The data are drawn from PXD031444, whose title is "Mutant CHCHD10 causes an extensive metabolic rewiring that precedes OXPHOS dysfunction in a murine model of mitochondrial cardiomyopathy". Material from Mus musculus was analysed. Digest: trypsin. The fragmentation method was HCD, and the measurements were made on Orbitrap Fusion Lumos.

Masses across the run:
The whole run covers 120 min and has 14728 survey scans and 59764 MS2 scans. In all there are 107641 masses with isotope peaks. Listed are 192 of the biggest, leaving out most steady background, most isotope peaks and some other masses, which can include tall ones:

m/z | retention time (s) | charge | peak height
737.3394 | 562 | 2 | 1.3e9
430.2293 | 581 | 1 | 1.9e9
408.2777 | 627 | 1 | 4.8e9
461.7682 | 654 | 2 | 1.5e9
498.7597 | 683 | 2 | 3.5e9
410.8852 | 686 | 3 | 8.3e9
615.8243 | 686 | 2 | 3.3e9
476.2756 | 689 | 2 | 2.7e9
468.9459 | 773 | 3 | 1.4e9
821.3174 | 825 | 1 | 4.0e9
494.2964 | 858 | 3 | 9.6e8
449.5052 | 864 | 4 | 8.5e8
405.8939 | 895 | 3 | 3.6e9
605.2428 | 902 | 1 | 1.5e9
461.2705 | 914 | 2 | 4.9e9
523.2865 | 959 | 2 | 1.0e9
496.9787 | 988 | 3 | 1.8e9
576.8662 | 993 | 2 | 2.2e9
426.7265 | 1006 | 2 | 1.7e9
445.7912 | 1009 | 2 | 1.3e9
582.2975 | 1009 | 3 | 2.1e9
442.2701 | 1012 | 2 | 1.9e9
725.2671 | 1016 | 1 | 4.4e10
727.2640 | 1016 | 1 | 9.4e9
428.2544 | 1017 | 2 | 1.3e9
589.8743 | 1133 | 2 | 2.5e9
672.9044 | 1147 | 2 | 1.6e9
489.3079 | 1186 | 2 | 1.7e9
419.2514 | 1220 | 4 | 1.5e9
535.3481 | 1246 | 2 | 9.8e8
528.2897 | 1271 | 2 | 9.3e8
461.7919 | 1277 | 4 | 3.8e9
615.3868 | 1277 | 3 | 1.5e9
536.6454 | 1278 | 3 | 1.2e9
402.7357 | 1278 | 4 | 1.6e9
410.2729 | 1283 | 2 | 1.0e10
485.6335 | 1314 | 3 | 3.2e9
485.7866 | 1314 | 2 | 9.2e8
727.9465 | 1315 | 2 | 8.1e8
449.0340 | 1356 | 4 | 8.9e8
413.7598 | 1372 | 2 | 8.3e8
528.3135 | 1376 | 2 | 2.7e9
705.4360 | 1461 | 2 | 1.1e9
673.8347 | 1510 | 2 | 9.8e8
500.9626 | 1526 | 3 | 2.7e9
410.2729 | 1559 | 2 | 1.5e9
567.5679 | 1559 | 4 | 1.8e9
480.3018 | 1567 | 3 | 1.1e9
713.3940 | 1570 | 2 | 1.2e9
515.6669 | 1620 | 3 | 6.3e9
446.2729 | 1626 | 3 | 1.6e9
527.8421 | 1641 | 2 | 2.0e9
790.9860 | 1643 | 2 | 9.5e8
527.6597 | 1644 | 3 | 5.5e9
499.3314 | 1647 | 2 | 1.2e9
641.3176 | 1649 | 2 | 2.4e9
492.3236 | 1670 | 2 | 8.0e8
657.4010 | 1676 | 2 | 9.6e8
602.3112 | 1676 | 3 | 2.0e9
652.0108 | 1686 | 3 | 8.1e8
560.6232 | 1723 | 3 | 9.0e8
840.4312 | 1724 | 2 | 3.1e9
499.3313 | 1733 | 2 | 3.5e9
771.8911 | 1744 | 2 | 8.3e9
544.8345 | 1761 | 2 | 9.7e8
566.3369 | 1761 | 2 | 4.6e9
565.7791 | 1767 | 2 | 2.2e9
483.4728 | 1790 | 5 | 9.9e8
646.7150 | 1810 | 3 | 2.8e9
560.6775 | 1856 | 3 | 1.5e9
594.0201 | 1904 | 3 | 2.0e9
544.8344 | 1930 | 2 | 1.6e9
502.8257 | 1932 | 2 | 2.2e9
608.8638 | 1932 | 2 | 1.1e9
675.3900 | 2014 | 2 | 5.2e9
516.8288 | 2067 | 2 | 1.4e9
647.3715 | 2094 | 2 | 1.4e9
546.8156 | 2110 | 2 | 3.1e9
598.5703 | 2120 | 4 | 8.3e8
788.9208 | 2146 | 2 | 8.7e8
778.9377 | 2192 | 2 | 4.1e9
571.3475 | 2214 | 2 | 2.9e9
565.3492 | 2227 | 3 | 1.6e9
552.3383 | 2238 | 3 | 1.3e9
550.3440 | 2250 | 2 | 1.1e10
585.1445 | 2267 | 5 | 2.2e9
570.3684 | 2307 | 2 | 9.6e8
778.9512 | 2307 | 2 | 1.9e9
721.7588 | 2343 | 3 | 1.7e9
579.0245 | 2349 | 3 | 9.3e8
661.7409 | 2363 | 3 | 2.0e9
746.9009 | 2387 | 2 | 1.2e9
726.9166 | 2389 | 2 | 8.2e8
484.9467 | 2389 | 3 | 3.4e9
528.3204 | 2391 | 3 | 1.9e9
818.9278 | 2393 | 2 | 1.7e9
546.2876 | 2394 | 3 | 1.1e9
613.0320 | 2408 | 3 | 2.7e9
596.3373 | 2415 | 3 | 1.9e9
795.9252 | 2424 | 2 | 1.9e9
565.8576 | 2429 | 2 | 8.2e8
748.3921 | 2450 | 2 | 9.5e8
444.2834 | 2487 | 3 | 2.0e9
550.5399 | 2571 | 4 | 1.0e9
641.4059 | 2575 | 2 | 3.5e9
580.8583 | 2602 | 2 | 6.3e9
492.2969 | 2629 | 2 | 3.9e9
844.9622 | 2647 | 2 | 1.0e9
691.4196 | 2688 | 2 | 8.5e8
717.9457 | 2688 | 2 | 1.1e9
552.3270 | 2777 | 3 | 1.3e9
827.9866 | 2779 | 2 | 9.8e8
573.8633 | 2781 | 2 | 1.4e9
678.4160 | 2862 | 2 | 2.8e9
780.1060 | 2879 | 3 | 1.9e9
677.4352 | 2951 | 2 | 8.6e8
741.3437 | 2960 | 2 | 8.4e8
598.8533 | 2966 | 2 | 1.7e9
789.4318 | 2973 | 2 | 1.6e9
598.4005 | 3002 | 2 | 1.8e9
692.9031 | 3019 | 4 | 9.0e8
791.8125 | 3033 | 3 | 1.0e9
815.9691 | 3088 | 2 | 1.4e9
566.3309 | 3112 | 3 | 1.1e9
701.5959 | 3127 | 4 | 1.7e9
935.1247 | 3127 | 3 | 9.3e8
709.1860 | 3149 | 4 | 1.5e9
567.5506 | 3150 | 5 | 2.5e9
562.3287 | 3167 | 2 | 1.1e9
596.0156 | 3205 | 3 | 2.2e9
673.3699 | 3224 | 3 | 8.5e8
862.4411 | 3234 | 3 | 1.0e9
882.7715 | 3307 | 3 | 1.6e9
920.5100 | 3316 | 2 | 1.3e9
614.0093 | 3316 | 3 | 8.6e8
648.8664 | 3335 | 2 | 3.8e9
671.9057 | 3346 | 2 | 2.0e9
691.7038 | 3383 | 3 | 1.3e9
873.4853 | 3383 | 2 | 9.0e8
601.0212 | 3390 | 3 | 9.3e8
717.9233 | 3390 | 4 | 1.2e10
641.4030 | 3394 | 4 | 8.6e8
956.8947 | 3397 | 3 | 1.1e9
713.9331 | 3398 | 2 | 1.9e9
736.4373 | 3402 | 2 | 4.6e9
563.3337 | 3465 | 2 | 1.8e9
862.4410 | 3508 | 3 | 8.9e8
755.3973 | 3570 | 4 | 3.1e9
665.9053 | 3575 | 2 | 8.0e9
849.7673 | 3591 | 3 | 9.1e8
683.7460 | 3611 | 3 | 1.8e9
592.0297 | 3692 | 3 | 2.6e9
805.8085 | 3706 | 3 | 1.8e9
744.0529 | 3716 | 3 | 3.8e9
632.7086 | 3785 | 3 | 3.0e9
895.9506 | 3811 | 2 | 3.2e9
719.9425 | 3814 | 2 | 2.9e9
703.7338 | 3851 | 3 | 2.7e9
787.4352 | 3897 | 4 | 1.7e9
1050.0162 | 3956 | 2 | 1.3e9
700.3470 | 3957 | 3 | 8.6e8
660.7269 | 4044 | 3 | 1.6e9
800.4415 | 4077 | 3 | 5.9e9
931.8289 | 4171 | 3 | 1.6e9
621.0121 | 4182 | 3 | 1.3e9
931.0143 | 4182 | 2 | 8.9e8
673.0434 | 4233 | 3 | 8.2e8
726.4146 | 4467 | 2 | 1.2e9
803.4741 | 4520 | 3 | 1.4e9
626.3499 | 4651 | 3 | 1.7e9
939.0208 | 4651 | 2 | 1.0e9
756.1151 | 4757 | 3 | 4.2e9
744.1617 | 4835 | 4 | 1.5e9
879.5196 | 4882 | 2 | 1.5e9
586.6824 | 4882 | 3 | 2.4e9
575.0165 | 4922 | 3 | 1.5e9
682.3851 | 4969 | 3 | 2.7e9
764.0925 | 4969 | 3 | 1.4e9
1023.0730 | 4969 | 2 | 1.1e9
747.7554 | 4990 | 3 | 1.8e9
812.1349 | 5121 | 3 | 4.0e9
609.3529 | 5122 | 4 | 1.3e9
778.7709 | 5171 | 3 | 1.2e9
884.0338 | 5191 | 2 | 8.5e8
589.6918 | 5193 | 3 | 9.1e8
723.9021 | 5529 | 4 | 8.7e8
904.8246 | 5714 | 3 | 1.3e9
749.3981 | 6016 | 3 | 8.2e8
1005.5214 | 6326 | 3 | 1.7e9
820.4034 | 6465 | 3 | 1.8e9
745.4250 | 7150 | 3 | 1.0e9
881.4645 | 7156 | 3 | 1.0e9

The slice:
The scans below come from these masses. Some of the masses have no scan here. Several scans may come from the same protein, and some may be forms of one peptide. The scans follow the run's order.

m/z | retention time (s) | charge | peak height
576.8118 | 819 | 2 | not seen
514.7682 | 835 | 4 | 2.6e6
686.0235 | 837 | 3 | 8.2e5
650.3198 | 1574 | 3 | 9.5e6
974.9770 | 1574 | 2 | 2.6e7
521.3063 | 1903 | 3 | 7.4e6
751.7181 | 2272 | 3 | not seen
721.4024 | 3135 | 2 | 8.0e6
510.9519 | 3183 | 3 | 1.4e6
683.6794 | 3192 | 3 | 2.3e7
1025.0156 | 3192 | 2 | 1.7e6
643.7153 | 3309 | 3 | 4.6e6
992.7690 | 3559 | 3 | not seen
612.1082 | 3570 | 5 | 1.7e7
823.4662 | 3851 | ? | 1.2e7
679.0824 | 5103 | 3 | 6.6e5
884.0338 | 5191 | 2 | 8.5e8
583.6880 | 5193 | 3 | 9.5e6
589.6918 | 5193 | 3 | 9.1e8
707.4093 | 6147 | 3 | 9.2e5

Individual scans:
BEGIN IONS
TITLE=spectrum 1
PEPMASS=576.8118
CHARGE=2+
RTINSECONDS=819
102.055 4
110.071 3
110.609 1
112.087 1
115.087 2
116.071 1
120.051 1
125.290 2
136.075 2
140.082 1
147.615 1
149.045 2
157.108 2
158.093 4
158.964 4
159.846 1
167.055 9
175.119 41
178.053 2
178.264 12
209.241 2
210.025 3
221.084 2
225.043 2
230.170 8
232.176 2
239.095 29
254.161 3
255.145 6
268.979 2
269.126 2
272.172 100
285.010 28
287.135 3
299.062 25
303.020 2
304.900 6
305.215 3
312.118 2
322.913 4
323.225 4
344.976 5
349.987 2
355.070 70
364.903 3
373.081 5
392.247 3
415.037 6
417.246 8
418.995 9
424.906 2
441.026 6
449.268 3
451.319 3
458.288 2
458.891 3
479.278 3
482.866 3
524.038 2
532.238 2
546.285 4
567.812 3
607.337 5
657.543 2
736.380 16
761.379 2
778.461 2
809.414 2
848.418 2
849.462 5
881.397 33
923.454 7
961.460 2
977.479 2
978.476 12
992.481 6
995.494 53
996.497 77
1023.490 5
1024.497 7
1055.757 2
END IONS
Candidate: [TMTpro]-SSQELER (prob. 0.90)
Protein: Integrin beta-2 (Itgb2, P11835)
Fragment matches:
* 102.055 = E immonium
* 112.087 = R-17 immonium
* 157.108 = y1-18
* 158.093 = y1-17
* 175.119 = y1
* 287.135 = y2-17
* 305.215 = tag ion
* 392.247 = b1
* 417.246 = y3
* 479.278 = b2
* 546.285 = y4
* 567.812 = precursor-18^2
* 607.337 = b3
* 736.380 = b4
* 761.379 = y6
* 849.462 = b5

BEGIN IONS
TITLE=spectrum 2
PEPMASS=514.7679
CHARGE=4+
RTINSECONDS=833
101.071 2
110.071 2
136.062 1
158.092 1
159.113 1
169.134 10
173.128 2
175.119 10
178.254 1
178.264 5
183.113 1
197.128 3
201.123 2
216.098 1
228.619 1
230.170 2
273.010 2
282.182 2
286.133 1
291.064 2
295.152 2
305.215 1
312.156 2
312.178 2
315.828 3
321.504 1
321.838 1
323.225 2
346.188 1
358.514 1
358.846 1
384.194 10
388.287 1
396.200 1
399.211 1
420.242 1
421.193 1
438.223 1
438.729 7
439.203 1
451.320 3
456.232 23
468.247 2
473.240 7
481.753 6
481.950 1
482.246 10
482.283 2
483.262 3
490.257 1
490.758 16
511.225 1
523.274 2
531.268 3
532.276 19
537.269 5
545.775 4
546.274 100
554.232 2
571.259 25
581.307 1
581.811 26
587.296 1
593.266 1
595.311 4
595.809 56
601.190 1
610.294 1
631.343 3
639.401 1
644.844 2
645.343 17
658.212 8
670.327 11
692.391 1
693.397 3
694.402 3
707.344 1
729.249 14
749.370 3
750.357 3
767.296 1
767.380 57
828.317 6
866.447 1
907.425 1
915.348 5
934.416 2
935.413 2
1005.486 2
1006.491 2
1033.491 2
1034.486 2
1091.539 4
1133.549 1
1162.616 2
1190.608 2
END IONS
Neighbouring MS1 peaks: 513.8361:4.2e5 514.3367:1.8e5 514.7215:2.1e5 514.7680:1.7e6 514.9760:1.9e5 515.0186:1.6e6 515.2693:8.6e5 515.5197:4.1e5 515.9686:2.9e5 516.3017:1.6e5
Candidate: [TMTpro]-DRDGQSQVVPVDGSHR (prob. 0.99)
Protein: Tenascin XB (Tnxb, A0A5F8MPH8)
Fragment matches:
* 101.071 = Q immonium
* 110.071 = H immonium
* 158.092 = y1-17
* 169.134 = int. VP-28
* 175.119 = y1
* 197.128 = int. VP
* 216.098 = int. QS
* 228.619 = y4^2
* 286.133 = y5^2
* 295.152 = y2-17
* 305.215 = tag ion
* 312.156 = int. PVD
* 312.178 = y2
* 346.188 = b3^2
* 384.194 = y7^2
* 399.211 = y3
* 420.242 = b1
* 438.223 = y4-18
* 438.729 = b5^2
* 439.203 = y4-17
* 456.232 = y4
* 473.240 = b6-18^2
* 482.246 = b6^2
* 483.262 = y9^2
* 537.269 = b7-18^2
* 546.274 = b7^2
* 554.232 = y5-17
* 571.259 = y5
* 587.296 = b8-17^2
* 593.266 = int. PVDGSH
* 595.809 = b8^2
* 645.343 = b9^2
* 670.327 = y6
* 749.370 = y7-18
* 750.357 = y7-17
* 767.380 = y7
* 866.447 = y8
* 1091.539 = b7
* 1162.616 = a8
* 1190.608 = b8

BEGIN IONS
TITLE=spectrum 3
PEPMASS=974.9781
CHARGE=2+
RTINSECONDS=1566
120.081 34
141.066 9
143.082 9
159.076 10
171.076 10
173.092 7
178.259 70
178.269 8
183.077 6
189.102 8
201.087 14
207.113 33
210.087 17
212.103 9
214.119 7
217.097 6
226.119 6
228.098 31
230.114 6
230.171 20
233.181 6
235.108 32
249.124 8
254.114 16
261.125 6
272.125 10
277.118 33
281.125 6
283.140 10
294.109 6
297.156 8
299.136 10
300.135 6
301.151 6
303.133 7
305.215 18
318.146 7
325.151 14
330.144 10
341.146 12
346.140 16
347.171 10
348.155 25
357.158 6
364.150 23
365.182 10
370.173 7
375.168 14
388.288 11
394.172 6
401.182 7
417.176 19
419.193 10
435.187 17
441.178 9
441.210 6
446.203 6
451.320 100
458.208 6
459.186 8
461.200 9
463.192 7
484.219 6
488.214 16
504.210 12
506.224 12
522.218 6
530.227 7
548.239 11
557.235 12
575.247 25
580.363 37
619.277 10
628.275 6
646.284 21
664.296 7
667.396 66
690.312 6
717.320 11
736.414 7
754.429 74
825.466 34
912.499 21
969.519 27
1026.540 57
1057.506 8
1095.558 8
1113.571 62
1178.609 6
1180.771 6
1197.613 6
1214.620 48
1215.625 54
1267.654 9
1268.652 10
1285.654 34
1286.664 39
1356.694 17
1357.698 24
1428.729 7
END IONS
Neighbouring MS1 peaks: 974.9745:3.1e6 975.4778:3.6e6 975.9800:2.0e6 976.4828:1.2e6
Candidate: GTSFEAAATSGGSASSEK[TMTpro] (prob. 0.99)
Protein: Electron transfer flavoprotein subunit alpha, mitochondrial (Etfa, Q99LC5)
Fragment matches:
* 120.081 = F immonium
* 141.066 = b2-18
* 143.082 = int. AA
* 159.076 = b2
* 173.092 = int. AT
* 183.077 = int. EA-18
* 201.087 = int. EA
* 207.113 = int. SF-28
* 214.119 = int. AAA
* 217.097 = int. SF-18
* 228.098 = b3-18
* 235.108 = int. SF
* 249.124 = int. FE-28
* 254.114 = int. EAA-18
* 272.125 = int. EAA
* 277.118 = int. FE
* 305.215 = tag ion
* 330.144 = int. FEA-18
* 346.140 = int. SFE-18
* 348.155 = int. FEA
* 364.150 = int. SFE
* 375.168 = b4-18
* 419.193 = int. FEAA
* 435.187 = int. SFEA
* 451.320 = y1
* 504.210 = b5-18
* 522.218 = b5
* 575.247 = b6-18
* 580.363 = y2
* 646.284 = b7-18
* 664.296 = b7
* 667.396 = y3
* 717.320 = b8-18
* 736.414 = y4-18
* 754.429 = y4
* 825.466 = y5
* 912.499 = y6
* 969.519 = y7
* 1026.540 = y8
* 1095.558 = y9-18
* 1113.571 = y9
* 1214.620 = y10
* 1215.625 = y10 isotope
* 1267.654 = y11-18
* 1268.652 = y11-18 isotope
* 1285.654 = y11
* 1286.664 = y11 isotope
* 1356.694 = y12
* 1357.698 = y12 isotope

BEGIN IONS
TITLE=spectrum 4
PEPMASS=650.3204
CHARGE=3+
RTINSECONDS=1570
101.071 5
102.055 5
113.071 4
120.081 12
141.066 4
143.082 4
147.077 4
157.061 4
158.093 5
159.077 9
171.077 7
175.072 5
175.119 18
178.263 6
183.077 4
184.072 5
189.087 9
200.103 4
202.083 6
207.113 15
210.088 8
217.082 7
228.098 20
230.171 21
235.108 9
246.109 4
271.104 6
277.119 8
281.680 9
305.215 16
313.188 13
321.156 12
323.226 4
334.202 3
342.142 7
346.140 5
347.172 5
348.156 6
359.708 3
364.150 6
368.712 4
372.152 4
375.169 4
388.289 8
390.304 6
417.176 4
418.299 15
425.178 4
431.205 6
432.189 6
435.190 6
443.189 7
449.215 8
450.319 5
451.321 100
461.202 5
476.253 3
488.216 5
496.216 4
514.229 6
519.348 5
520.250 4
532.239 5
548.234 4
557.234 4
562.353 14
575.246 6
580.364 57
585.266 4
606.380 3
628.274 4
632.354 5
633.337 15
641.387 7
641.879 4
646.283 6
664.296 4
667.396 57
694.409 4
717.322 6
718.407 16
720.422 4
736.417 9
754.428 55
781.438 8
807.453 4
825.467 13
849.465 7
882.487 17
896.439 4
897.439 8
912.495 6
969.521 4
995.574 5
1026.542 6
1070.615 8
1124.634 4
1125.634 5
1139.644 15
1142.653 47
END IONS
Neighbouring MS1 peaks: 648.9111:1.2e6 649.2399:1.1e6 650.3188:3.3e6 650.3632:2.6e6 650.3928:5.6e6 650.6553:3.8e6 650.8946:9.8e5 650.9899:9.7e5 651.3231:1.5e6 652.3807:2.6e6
Same neutral mass as scan 3, at another charge and at about the same time. The peaks in common include that scan's y1, y2, y3, y4, y5, y6, y7 and y8.
Candidate: GTSFEAAATSGGSASSEK[TMTpro] (prob. 0.99)
Protein: Electron transfer flavoprotein subunit alpha, mitochondrial (Etfa, Q99LC5)
Fragment matches:
* 102.055 = E immonium
* 120.081 = F immonium
* 141.066 = b2-18
* 143.082 = int. AA
* 147.077 = int. SS-28
* 157.061 = int. SS-18
* 159.077 = b2
* 171.077 = int. TS-18
* 175.072 = int. SS
* 184.072 = int. SGG-18
* 189.087 = int. TS
* 202.083 = int. SGG
* 207.113 = int. SF-28
* 217.082 = int. SE
* 228.098 = b3-18
* 235.108 = int. SF
* 246.109 = b3
* 277.119 = int. FE
* 281.680 = y2-18^2
* 305.215 = tag ion
* 334.202 = y3^2
* 346.140 = int. SFE-18
* 348.156 = int. FEA
* 364.150 = int. SFE
* 368.712 = y4-18^2
* 375.169 = b4-18
* 435.190 = int. SFEA
* 451.321 = y1
* 476.253 = y7-18^2
* 562.353 = y2-18
* 575.246 = b6-18
* 580.364 = y2
* 646.283 = b7-18
* 664.296 = b7
* 667.396 = y3
* 717.322 = b8-18
* 736.417 = y4-18
* 754.428 = y4
* 807.453 = y5-18
* 825.467 = y5
* 912.495 = y6
* 969.521 = y7
* 1026.542 = y8

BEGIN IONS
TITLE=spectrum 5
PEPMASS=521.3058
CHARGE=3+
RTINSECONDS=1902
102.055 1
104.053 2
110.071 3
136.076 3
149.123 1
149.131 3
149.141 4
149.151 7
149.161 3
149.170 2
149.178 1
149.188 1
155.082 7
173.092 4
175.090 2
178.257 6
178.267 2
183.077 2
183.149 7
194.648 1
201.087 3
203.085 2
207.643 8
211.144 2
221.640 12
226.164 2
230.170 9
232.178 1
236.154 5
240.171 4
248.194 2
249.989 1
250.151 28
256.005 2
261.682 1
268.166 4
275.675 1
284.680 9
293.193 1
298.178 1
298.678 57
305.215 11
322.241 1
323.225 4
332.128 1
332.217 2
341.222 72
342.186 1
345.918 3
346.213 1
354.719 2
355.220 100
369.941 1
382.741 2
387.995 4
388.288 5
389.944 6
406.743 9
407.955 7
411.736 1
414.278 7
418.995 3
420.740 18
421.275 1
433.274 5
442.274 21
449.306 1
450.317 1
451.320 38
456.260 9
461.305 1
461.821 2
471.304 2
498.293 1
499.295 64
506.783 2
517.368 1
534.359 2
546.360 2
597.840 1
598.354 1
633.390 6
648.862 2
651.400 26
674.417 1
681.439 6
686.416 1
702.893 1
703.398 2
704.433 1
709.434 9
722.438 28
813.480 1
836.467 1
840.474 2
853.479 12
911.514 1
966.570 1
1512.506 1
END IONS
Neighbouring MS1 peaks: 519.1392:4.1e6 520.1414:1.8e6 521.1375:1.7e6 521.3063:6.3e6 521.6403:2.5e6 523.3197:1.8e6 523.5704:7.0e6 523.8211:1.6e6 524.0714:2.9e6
Candidate: [TMTpro]-HGPLMAEAK[TMTpro] (prob. 0.99)
Protein: Tenascin XB (Tnxb, A0A5F8MPH8)
Fragment matches:
* 102.055 = E immonium
* 104.053 = M immonium
* 110.071 = H immonium
* 155.082 = int. GP
* 173.092 = int. AE-28
* 175.090 = int. MA-28
* 183.077 = int. AE-18
* 183.149 = int. PL-28
* 201.087 = int. AE
* 203.085 = int. MA
* 211.144 = int. PL
* 221.640 = b1^2
* 226.164 = y1^2
* 250.151 = b2^2
* 261.682 = y2^2
* 268.166 = int. GPL
* 298.678 = b3^2
* 305.215 = tag ion
* 332.128 = int. MAE
* 342.186 = int. PLM
* 346.213 = b4-18^2
* 355.220 = b4^2
* 411.736 = b5-18^2
* 414.278 = a1
* 420.740 = b5^2
* 442.274 = b1
* 451.320 = y1
* 456.260 = b6^2
* 471.304 = a2
* 499.295 = b2
* 633.390 = y3-18
* 651.400 = y3
* 681.439 = a4
* 704.433 = y4-18
* 709.434 = b4
* 722.438 = y4
* 840.474 = b5
* 853.479 = y5
* 911.514 = b6
* 966.570 = y6

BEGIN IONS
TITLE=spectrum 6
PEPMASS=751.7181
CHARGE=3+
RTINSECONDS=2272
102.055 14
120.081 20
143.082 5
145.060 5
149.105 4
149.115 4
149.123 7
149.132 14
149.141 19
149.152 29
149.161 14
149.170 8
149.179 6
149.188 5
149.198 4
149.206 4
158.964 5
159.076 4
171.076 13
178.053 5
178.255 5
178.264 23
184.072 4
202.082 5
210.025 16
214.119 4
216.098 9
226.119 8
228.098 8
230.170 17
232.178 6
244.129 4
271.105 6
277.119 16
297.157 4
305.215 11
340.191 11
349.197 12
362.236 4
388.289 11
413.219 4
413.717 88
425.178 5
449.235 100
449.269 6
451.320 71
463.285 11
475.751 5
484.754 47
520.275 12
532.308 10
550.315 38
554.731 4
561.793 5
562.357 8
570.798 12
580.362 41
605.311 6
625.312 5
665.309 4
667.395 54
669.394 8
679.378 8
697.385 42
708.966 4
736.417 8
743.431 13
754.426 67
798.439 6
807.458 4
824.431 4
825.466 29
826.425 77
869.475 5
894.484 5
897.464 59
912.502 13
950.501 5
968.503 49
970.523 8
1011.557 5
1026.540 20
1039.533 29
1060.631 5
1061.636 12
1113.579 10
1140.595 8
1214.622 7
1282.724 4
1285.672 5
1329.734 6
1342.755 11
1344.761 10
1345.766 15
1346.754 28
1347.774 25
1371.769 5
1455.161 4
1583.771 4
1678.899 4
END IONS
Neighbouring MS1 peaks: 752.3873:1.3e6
Against scan 3, the neutral mass is about 304.19 Da heavier. The peaks in common include scan 3's y3, y4, y5, y6, y8, y9, y10 and y11. Shifted by that mass: that scan's b5 to 826.425, b7 to 968.503.
Candidate: [TMTpro]-GTSFEAAATSGGSASSEK[TMTpro] (prob. 0.90)
Protein: Electron transfer flavoprotein subunit alpha, mitochondrial (Etfa, Q99LC5)
Fragment matches:
* 102.055 = E immonium
* 120.081 = F immonium
* 143.082 = int. AA
* 145.060 = int. SG
* 159.076 = int. SA
* 184.072 = int. SGG-18
* 202.082 = int. SGG
* 214.119 = int. AAA
* 216.098 = int. GSA
* 226.119 = int. AAT-18
* 244.129 = int. AAT
* 277.119 = int. FE
* 305.215 = tag ion
* 362.236 = b1
* 451.320 = y1
* 463.285 = b2
* 532.308 = b3-18
* 550.315 = b3
* 562.357 = y2-18
* 580.362 = y2
* 667.395 = y3
* 669.394 = a4
* 679.378 = b4-18
* 697.385 = b4
* 736.417 = y4-18
* 754.426 = y4
* 807.458 = y5-18
* 825.466 = y5
* 826.425 = b5
* 869.475 = a6
* 894.484 = y6-18
* 897.464 = b6
* 912.502 = y6
* 950.501 = b7-18
* 968.503 = b7
* 1026.540 = y8
* 1039.533 = b8
* 1113.579 = y9
* 1140.595 = b9
* 1214.622 = y10
* 1285.672 = y11

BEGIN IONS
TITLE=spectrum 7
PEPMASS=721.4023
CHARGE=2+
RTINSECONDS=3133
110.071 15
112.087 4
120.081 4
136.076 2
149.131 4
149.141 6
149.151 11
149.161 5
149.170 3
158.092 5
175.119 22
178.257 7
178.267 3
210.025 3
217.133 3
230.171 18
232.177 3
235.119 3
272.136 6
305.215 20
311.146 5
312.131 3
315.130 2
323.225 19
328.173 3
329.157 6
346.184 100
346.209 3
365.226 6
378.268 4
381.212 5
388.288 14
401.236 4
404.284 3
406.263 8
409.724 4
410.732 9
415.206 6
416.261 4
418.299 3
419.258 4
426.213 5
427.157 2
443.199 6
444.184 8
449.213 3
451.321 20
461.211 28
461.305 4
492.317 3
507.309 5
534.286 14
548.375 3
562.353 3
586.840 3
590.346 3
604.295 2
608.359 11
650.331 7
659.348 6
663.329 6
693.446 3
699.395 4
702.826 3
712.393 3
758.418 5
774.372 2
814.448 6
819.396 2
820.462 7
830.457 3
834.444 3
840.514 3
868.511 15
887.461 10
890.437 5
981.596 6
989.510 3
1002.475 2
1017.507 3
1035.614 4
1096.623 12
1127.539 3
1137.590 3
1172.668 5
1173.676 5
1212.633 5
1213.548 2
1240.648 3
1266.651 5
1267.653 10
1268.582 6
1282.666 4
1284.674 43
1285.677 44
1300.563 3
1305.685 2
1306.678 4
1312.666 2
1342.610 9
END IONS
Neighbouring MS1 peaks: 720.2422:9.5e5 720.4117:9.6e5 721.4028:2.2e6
Candidate: [TMTpro]-TTTIFLN[Deamidated]GNR (prob. 0.99)
Protein: Tenascin XB (Tnxb, A0A5F8MPH8)
Fragment matches:
* 112.087 = R-17 immonium
* 120.081 = F immonium
* 158.092 = y1-17
* 175.119 = y1
* 272.136 = y2-17
* 305.215 = tag ion
* 328.173 = y3-18
* 329.157 = y3-17
* 346.184 = y3
* 378.268 = a1
* 406.263 = b1
* 443.199 = y4-18
* 444.184 = y4-17
* 461.211 = y4
* 507.309 = b2
* 590.346 = b3-18
* 608.359 = b3
* 712.393 = precursor-18^2
* 834.444 = y7
* 840.514 = a5
* 868.511 = b5
* 981.596 = b6
* 1096.623 = b7

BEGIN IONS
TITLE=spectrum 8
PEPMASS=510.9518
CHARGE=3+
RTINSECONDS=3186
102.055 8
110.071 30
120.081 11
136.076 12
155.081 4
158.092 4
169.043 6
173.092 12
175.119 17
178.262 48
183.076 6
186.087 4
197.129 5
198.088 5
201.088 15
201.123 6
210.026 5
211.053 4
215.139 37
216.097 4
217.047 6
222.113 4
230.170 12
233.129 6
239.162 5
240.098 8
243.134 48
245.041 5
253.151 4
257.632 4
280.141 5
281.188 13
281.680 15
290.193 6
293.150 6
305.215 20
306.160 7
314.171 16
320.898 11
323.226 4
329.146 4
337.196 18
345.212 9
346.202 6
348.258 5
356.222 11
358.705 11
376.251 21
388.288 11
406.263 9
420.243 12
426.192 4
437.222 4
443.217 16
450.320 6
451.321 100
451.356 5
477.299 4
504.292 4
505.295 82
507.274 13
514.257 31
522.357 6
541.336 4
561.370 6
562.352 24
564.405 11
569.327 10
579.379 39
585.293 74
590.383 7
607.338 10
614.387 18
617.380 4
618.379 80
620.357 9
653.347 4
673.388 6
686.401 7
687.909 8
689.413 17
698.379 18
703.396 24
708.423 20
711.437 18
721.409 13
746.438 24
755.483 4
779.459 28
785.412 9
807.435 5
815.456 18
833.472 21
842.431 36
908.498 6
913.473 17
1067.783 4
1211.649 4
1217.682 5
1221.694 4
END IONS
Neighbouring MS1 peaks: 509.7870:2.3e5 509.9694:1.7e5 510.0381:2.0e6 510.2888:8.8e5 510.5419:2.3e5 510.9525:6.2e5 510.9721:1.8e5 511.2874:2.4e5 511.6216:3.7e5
Candidate: [TMTpro]-AEIAGSIAAHMR (prob. 0.99)
Protein: Protein SCO1 homolog, mitochondrial (Sco1, Q5SUC9)
Fragment matches:
* 102.055 = E immonium
* 110.071 = H immonium
* 158.092 = y1-17
* 175.119 = y1
* 198.088 = int. AGS-18
* 216.097 = int. AGS
* 222.113 = y3^2
* 257.632 = y4^2
* 280.141 = int. AAH
* 293.150 = y5^2
* 305.215 = tag ion
* 306.160 = y2
* 314.171 = int. EIA
* 348.258 = a1
* 376.251 = b1
* 426.192 = y3-17
* 443.217 = y3
* 477.299 = a2
* 505.295 = b2
* 514.257 = y4
* 585.293 = y5
* 590.383 = a3
* 618.379 = b3
* 689.413 = b4
* 698.379 = y6
* 746.438 = b5
* 785.412 = y7
* 815.456 = b6-18
* 833.472 = b6
* 842.431 = y8
* 913.473 = y9

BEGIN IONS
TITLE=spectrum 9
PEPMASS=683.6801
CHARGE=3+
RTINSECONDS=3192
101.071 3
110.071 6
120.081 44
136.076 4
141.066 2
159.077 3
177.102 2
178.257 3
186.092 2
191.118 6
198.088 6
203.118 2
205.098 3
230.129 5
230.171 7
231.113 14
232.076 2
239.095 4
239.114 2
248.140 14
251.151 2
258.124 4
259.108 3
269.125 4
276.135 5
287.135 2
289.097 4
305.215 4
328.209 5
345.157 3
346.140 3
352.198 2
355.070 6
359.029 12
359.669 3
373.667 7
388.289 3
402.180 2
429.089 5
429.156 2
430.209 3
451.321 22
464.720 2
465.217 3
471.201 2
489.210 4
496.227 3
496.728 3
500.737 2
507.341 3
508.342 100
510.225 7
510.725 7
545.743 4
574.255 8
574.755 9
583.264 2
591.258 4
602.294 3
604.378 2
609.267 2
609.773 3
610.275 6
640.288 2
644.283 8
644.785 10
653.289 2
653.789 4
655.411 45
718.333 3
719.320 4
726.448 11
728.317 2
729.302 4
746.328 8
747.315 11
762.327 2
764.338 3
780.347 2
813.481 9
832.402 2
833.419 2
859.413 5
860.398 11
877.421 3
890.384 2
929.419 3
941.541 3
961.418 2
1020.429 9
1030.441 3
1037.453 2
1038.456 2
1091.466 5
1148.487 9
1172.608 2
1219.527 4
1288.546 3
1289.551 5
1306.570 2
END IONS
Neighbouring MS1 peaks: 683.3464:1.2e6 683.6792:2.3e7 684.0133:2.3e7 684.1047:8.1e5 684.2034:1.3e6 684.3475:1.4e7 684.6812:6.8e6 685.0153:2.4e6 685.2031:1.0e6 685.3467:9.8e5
Candidate: QFSYTHIC[Carbamidomethyl]AGASAFGK[TMTpro] (prob. 0.99)
Protein: Electron transfer flavoprotein subunit alpha, mitochondrial (Etfa, Q99LC5)
Fragment matches:
* 101.071 = a1
* 110.071 = H immonium
* 120.081 = F immonium
* 136.076 = Y immonium
* 141.066 = int. AS-18
* 159.077 = int. AS
* 177.102 = int. FG-28
* 205.098 = int. FG
* 232.076 = int. C[Carbamidomethyl]A
* 239.114 = int. TH
* 248.140 = a2
* 251.151 = int. HI
* 258.124 = b2-18
* 259.108 = b2-17
* 276.135 = b2
* 287.135 = int. AGAS
* 289.097 = int. C[Carbamidomethyl]AG
* 305.215 = tag ion
* 328.209 = y3^2
* 345.157 = b3-18
* 346.140 = b3-17
* 352.198 = int. THI
* 373.667 = b6-18^2
* 402.180 = int. YTH
* 430.209 = b7-18^2
* 451.321 = y1
* 489.210 = int. SYTH
* 508.342 = y2
* 510.225 = b8-18^2
* 510.725 = b8-18^2 isotope
* 545.743 = b9-18^2
* 574.255 = b10-18^2
* 574.755 = b10-18^2 isotope
* 583.264 = b10^2
* 609.267 = b5-18
* 609.773 = b11-18^2
* 653.289 = b12-18^2
* 653.789 = b12-18^2 isotope
* 655.411 = y3
* 726.448 = y4
* 746.328 = b6-18
* 747.315 = b6-17
* 764.338 = b6
* 813.481 = y5
* 859.413 = b7-18
* 860.398 = b7-17
* 877.421 = b7
* 941.541 = y7
* 1020.429 = b8-17
* 1037.453 = b8
* 1038.456 = b8 isotope
* 1091.466 = b9-17
* 1148.487 = b10-17
* 1172.608 = y9
* 1219.527 = b11-17

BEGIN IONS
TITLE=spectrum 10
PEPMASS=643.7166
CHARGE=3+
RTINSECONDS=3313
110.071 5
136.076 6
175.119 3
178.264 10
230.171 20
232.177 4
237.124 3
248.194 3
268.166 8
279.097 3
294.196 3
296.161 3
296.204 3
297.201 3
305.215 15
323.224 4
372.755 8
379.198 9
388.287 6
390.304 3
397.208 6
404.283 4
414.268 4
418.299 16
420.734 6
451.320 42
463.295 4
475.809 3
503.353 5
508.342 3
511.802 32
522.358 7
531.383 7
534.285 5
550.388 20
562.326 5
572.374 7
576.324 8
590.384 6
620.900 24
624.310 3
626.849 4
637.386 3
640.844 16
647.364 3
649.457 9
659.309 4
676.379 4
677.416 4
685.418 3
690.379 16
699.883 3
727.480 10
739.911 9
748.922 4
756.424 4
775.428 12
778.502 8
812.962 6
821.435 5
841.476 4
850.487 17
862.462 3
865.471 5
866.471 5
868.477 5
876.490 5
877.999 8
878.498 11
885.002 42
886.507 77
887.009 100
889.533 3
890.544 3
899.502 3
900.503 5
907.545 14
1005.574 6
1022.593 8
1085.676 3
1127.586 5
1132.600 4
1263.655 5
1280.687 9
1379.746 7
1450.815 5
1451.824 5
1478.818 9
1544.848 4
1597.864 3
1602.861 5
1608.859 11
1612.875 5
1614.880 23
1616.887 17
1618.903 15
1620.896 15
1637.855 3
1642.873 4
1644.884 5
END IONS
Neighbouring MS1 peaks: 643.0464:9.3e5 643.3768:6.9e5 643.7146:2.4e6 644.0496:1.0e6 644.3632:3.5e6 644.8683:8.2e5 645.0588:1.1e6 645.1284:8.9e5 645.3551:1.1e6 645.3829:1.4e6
Candidate: [TMTpro]-LIGRYDEEVVK[TMTpro] (prob. 0.99)
Protein: C-Jun-amino-terminal kinase-interacting protein 4 (Spag9, Q58A65)
Fragment matches:
* 136.076 = Y immonium
* 305.215 = tag ion
* 372.755 = b4^2
* 390.304 = a1
* 418.299 = b1
* 451.320 = y1
* 511.802 = b6^2
* 531.383 = b2
* 550.388 = y2
* 576.324 = b7^2
* 640.844 = b8^2
* 649.457 = y3
* 690.379 = b9^2
* 699.883 = y9^2
* 727.480 = b4-17
* 739.911 = b10^2
* 756.424 = y10^2
* 778.502 = y4
* 889.533 = y5-18
* 890.544 = b5-17
* 907.545 = y5
* 1005.574 = b6-17
* 1022.593 = b6
* 1263.655 = b8-17
* 1280.687 = b8
* 1379.746 = b9
* 1450.815 = a10
* 1451.824 = a10 isotope
* 1478.818 = b10

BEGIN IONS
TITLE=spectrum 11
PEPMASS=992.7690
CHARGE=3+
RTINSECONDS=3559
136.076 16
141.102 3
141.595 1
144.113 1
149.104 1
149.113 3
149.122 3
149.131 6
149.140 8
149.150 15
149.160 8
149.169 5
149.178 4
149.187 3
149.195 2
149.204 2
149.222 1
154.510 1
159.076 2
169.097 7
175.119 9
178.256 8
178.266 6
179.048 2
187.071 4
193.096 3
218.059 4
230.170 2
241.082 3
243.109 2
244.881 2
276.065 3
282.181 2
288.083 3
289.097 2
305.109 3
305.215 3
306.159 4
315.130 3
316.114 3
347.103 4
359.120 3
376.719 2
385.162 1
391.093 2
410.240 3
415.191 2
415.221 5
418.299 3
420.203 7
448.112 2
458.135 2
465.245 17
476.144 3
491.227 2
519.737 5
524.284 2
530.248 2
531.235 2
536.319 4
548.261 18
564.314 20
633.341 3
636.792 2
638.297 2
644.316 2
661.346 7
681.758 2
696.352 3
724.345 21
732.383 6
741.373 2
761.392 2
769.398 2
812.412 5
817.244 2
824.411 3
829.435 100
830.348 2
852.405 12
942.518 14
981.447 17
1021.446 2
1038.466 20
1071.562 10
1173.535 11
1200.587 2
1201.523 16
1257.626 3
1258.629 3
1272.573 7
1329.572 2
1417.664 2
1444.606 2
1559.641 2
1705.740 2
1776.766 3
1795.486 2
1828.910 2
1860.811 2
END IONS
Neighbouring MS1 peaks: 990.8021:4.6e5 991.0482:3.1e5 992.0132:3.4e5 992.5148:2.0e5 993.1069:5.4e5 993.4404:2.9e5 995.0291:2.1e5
Candidate: [TMTpro]-C[Carbamidomethyl]VC[Carbamidomethyl]QEGYAGDDC[Carbamidomethyl]GEEIPAIQNMR (prob. 0.99)
Protein: Tenascin XB (Tnxb, A0A5F8MPH8)
Fragment matches:
* 136.076 = Y immonium
* 141.102 = int. PA-28
* 159.076 = int. EG-28
* 169.097 = int. PA
* 175.119 = y1
* 187.071 = int. EG
* 218.059 = int. C[Carbamidomethyl]G
* 243.109 = int. QN
* 276.065 = int. DC[Carbamidomethyl]
* 282.181 = int. IPA
* 288.083 = int. GDD
* 289.097 = int. C[Carbamidomethyl]Q
* 305.215 = tag ion
* 306.159 = y2
* 315.130 = int. QEG
* 316.114 = int. GEE
* 347.103 = int. C[Carbamidomethyl]GE
* 359.120 = int. AGDD
* 391.093 = int. DDC[Carbamidomethyl]
* 410.240 = int. PAIQ
* 415.221 = y7^2
* 420.203 = y3
* 448.112 = int. GDDC[Carbamidomethyl]
* 465.245 = b1
* 476.144 = int. C[Carbamidomethyl]GEE
* 524.284 = int. PAIQN
* 530.248 = y4-18
* 531.235 = y4-17
* 536.319 = a2
* 548.261 = y4
* 564.314 = b2
* 644.316 = y5-17
* 661.346 = y5
* 696.352 = a3
* 724.345 = b3
* 732.383 = y6
* 812.412 = y7-17
* 824.411 = a4
* 829.435 = y7
* 852.405 = b4
* 942.518 = y8
* 981.447 = b5
* 1021.446 = b6-17
* 1038.466 = b6
* 1071.562 = y9
* 1173.535 = a7
* 1201.523 = b7
* 1257.626 = y11
* 1258.629 = y11 isotope
* 1272.573 = b8
* 1417.664 = y12
* 1444.606 = b10
* 1559.641 = b11

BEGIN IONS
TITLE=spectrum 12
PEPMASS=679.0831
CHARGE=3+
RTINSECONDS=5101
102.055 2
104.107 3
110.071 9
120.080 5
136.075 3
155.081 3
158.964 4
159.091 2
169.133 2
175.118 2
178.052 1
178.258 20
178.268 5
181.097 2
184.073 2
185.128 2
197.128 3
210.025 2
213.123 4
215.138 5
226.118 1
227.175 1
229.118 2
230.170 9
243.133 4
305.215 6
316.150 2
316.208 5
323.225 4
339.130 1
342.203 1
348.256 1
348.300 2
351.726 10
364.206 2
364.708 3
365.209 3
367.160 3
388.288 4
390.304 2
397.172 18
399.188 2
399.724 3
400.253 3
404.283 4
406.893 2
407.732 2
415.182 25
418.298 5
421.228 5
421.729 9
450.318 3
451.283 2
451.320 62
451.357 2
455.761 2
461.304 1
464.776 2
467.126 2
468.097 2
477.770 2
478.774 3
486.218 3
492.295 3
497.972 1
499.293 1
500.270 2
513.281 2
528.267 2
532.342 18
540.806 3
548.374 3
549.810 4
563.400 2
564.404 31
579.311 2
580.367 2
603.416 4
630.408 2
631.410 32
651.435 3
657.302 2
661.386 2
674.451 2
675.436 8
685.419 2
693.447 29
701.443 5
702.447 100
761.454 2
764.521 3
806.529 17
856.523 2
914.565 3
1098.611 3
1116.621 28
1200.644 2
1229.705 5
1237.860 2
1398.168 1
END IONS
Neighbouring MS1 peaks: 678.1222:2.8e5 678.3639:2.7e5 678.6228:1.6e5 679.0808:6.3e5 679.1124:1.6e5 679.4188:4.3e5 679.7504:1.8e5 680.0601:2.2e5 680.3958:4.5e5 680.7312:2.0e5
Candidate: [TMTpro]-LNVAP[Oxidation]VSDIIEIK[TMTpro] (prob. 0.65)
Protein: Electron transfer flavoprotein subunit alpha, mitochondrial (Etfa, Q99LC5), if the peptide is right
Fragment matches:
* 102.055 = E immonium
* 185.128 = int. P[Oxidation]V-28
* 213.123 = int. P[Oxidation]V
* 215.138 = int. IE-28
* 227.175 = int. II
* 229.118 = int. DI
* 243.133 = int. IE
* 305.215 = tag ion
* 316.150 = int. SDI
* 342.203 = int. DII
* 390.304 = a1
* 415.182 = int. P[Oxidation]VSD
* 418.298 = b1
* 451.320 = y1
* 528.267 = int. P[Oxidation]VSDI
* 532.342 = b2
* 564.404 = y2
* 603.416 = a3
* 631.410 = b3
* 674.451 = a4
* 675.436 = y3-18
* 685.419 = b4-17
* 693.447 = y3
* 702.447 = b4
* 806.529 = y4
* 914.565 = b6
* 1098.611 = b8-18
* 1116.621 = b8
* 1229.705 = b9

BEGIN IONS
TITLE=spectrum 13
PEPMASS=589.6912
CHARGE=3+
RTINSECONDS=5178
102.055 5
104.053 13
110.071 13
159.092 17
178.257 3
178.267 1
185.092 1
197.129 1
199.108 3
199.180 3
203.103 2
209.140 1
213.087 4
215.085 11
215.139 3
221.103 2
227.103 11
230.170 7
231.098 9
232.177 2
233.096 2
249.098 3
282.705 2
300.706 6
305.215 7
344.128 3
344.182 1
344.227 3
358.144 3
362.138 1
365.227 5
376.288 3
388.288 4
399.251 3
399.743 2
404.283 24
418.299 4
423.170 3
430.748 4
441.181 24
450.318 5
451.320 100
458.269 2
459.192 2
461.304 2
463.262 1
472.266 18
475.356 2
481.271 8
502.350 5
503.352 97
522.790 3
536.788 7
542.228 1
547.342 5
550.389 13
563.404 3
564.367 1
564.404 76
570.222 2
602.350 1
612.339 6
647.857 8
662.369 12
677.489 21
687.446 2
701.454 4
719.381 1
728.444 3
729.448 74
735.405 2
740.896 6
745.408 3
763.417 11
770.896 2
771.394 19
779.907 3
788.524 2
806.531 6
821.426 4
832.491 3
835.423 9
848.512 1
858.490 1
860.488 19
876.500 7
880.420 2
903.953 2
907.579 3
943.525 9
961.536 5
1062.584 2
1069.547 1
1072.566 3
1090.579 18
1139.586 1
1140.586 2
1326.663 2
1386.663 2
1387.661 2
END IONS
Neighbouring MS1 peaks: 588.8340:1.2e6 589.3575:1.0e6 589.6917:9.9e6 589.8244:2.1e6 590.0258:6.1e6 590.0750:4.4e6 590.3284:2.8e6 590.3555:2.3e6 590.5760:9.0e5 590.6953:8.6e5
Candidate: [TMTpro]-VVPEMTEILK[TMTpro] (prob. 0.99)
Protein: Electron transfer flavoprotein subunit alpha, mitochondrial (Etfa, Q99LC5)
Fragment matches:
* 102.055 = E immonium
* 104.053 = M immonium
* 197.129 = int. VP
* 199.108 = int. PE-28
* 203.103 = int. TE-28
* 213.087 = int. TE-18
* 215.085 = int. MT-18
* 227.103 = int. PE
* 231.098 = int. TE
* 233.096 = int. MT
* 282.705 = y2^2
* 305.215 = tag ion
* 344.128 = int. EMT-18
* 344.182 = int. TEI
* 358.144 = int. PEM
* 362.138 = int. EMT
* 376.288 = a1
* 404.283 = b1
* 451.320 = y1
* 459.192 = int. PEMT
* 475.356 = a2
* 503.352 = b2
* 564.404 = y2
* 677.489 = y3
* 701.454 = a4
* 729.448 = b4
* 788.524 = y4-18
* 806.531 = y4
* 832.491 = a5
* 860.488 = b5
* 907.579 = y5
* 943.525 = b6-18
* 961.536 = b6
* 1062.584 = a7
* 1072.566 = b7-18
* 1090.579 = b7

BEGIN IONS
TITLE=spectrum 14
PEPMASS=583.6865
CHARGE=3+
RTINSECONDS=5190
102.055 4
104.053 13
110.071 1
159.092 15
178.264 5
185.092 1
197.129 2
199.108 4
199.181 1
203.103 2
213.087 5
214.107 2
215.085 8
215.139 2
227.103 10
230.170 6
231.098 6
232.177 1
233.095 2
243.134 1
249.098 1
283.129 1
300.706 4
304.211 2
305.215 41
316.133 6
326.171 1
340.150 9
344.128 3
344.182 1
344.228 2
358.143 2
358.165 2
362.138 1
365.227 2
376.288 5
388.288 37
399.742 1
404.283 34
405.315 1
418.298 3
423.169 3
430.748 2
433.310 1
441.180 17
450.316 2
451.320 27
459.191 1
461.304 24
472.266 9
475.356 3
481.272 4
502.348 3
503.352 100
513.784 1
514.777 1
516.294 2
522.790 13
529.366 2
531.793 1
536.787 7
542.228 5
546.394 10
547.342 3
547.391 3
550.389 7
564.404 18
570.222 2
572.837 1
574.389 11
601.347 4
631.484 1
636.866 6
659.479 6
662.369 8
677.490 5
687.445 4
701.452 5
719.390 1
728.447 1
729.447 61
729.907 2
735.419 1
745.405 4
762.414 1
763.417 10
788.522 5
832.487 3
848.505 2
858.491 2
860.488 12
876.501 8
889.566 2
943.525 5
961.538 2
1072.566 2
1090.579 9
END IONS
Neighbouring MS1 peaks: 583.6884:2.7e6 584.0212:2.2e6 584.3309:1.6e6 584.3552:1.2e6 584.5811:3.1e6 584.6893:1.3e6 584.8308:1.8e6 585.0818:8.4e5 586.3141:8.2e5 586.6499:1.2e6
Against scan 13, this peptide measures about 18.01 Da lighter. The peaks in common include that scan's b1, b2, b4, b5, b6, y1, y2 and y3. Shifted by that mass: that scan's b7 to 1072.566, y4 to 788.522, y5 to 889.566.
Candidate: [TMTpro]-VVPEMTE[Dehydrated]ILK[TMTpro] (prob. 0.80) or [TMTpro]-VVPEMT[Dehydrated]EILK[TMTpro] (prob. 0.05)
The peaks do not settle the modification site.
Protein: Electron transfer flavoprotein subunit alpha, mitochondrial (Etfa, Q99LC5)
Fragment matches under the best match:
* 102.055 = E immonium
* 104.053 = M immonium
* 185.092 = int. TE[Dehydrated]-28
* 197.129 = int. VP
* 199.108 = int. PE-28
* 213.087 = int. TE[Dehydrated]
* 215.085 = int. MT-18
* 227.103 = int. PE
* 233.095 = int. MT
* 305.215 = tag ion
* 326.171 = int. VPE
* 344.128 = int. MTE[Dehydrated]
* 358.143 = int. PEM
* 362.138 = int. EMT
* 376.288 = a1
* 404.283 = b1
* 433.310 = y1-18
* 451.320 = y1
* 459.191 = int. PEMT
* 475.356 = a2
* 503.352 = b2
* 546.394 = y2-18
* 564.404 = y2
* 570.222 = int. PEMTE[Dehydrated]
* 659.479 = y3-18
* 677.490 = y3
* 701.452 = a4
* 729.447 = b4
* 788.522 = y4
* 832.487 = a5
* 860.488 = b5
* 889.566 = y5
* 943.525 = b6-18
* 961.538 = b6
* 1072.566 = b7

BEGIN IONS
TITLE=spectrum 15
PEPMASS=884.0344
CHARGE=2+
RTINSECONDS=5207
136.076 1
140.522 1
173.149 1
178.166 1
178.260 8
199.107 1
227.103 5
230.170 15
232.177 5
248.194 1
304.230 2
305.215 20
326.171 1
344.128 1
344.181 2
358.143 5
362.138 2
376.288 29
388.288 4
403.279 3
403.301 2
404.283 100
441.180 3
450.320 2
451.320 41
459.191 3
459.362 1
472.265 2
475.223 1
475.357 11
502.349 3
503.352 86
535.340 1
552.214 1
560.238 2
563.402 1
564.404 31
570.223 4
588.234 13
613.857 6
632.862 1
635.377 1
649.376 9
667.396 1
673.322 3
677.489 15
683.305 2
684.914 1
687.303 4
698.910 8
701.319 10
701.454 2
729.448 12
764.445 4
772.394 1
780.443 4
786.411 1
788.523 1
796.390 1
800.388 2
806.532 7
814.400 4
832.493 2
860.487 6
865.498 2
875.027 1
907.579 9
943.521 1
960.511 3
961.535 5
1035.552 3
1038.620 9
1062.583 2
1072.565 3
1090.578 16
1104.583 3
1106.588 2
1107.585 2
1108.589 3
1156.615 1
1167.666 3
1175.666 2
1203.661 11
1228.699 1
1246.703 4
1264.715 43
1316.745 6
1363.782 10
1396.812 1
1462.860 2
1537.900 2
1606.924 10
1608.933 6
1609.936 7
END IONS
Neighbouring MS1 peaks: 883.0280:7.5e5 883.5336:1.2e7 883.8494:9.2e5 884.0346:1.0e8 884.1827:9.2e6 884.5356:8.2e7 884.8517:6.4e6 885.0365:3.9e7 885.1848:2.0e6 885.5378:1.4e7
The same neutral mass as scan 13, in a different charge state and at about the same time. The peaks in common include that scan's b5, b6, b7, y1, y2, y3, y4 and y5.
Candidate: [TMTpro]-VVPEMTEILK[TMTpro] (prob. 0.99)
Protein: Electron transfer flavoprotein subunit alpha, mitochondrial (Etfa, Q99LC5)
Fragment matches:
* 199.107 = int. PE-28
* 227.103 = int. PE
* 305.215 = tag ion
* 326.171 = int. VPE
* 344.128 = int. EMT-18
* 344.181 = int. TEI
* 358.143 = int. PEM
* 362.138 = int. EMT
* 376.288 = a1
* 404.283 = b1
* 451.320 = y1
* 459.191 = int. PEMT
* 475.223 = int. MTEI
* 475.357 = a2
* 503.352 = b2
* 564.404 = y2
* 588.234 = int. PEMTE
* 632.862 = y8^2
* 677.489 = y3
* 701.319 = int. PEMTEI
* 701.454 = a4
* 729.448 = b4
* 788.523 = y4-18
* 806.532 = y4
* 832.493 = a5
* 860.487 = b5
* 875.027 = precursor-18^2
* 907.579 = y5
* 943.521 = b6-18
* 961.535 = b6
* 1038.620 = y6
* 1062.583 = a7
* 1072.565 = b7-18
* 1090.578 = b7
* 1167.666 = y7
* 1175.666 = a8
* 1203.661 = b8
* 1246.703 = y8-18
* 1264.715 = y8
* 1316.745 = b9
* 1363.782 = y9

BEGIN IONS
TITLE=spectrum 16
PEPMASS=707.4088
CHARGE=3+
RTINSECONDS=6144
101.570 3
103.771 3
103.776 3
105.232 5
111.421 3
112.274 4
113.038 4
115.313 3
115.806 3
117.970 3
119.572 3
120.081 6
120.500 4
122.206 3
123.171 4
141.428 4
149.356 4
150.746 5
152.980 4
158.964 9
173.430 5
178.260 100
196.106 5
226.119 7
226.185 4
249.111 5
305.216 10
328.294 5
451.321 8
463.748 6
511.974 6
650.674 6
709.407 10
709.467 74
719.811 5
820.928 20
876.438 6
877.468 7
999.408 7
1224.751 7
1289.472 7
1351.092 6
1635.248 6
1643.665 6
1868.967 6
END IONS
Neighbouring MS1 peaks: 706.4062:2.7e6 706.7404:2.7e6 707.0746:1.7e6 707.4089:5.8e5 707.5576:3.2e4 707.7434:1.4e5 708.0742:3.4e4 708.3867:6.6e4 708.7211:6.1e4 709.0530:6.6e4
Candidate: no peptide assigned

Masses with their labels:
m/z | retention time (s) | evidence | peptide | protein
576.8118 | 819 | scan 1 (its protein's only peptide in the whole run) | [TMTpro]-SSQELER | Itgb2 (rests on one peptide)
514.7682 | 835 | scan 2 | [TMTpro]-DRDGQSQVVPVDGSHR | Tnxb
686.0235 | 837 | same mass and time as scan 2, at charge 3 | [TMTpro]-DRDGQSQVVPVDGSHR | Tnxb
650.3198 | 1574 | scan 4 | GTSFEAAATSGGSASSEK[TMTpro] | Etfa
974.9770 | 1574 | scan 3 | GTSFEAAATSGGSASSEK[TMTpro] | Etfa
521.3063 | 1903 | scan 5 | [TMTpro]-HGPLMAEAK[TMTpro] | Tnxb
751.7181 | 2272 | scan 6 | [TMTpro]-GTSFEAAATSGGSASSEK[TMTpro] | Etfa
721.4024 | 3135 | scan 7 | [TMTpro]-TTTIFLN[Deamidated]GNR | Tnxb
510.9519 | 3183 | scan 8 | [TMTpro]-AEIAGSIAAHMR | Sco1
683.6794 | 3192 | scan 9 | QFSYTHIC[Carbamidomethyl]AGASAFGK[TMTpro] | Etfa
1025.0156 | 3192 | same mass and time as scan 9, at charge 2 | QFSYTHIC[Carbamidomethyl]AGASAFGK[TMTpro] | Etfa
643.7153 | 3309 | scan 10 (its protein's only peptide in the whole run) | [TMTpro]-LIGRYDEEVVK[TMTpro] | Spag9 (rests on one peptide)
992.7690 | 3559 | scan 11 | [TMTpro]-C[Carbamidomethyl]VC[Carbamidomethyl]QEGYAGDDC[Carbamidomethyl]GEEIPAIQNMR | Tnxb
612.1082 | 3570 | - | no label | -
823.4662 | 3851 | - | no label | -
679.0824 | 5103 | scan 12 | [TMTpro]-LNVAP[Oxidation]VSDIIEIK[TMTpro] (uncertain) | Etfa, if the peptide is right
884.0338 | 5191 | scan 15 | [TMTpro]-VVPEMTEILK[TMTpro] | Etfa
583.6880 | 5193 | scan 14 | [TMTpro]-VVPEMTE[Dehydrated]ILK[TMTpro] (site uncertain) | Etfa
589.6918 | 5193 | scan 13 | [TMTpro]-VVPEMTEILK[TMTpro] | Etfa
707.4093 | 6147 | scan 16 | no label | -

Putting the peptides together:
- Scans 2, 5, 7 and 11: 4 peptides of Tenascin XB (Tnxb, A0A5F8MPH8). These scans cover residues 721-743, 1367-1375, 2129-2144 and 4155-4164 of its 4356 residues.
- Scans 3, 4, 6, 9, 13, 14 and 15: 3 peptides of Electron transfer flavoprotein subunit alpha, mitochondrial (Etfa, Q99LC5). These scans cover residues 102-117, 170-187 and 322-331 of its 333 residues. Scan 12 may belong here too.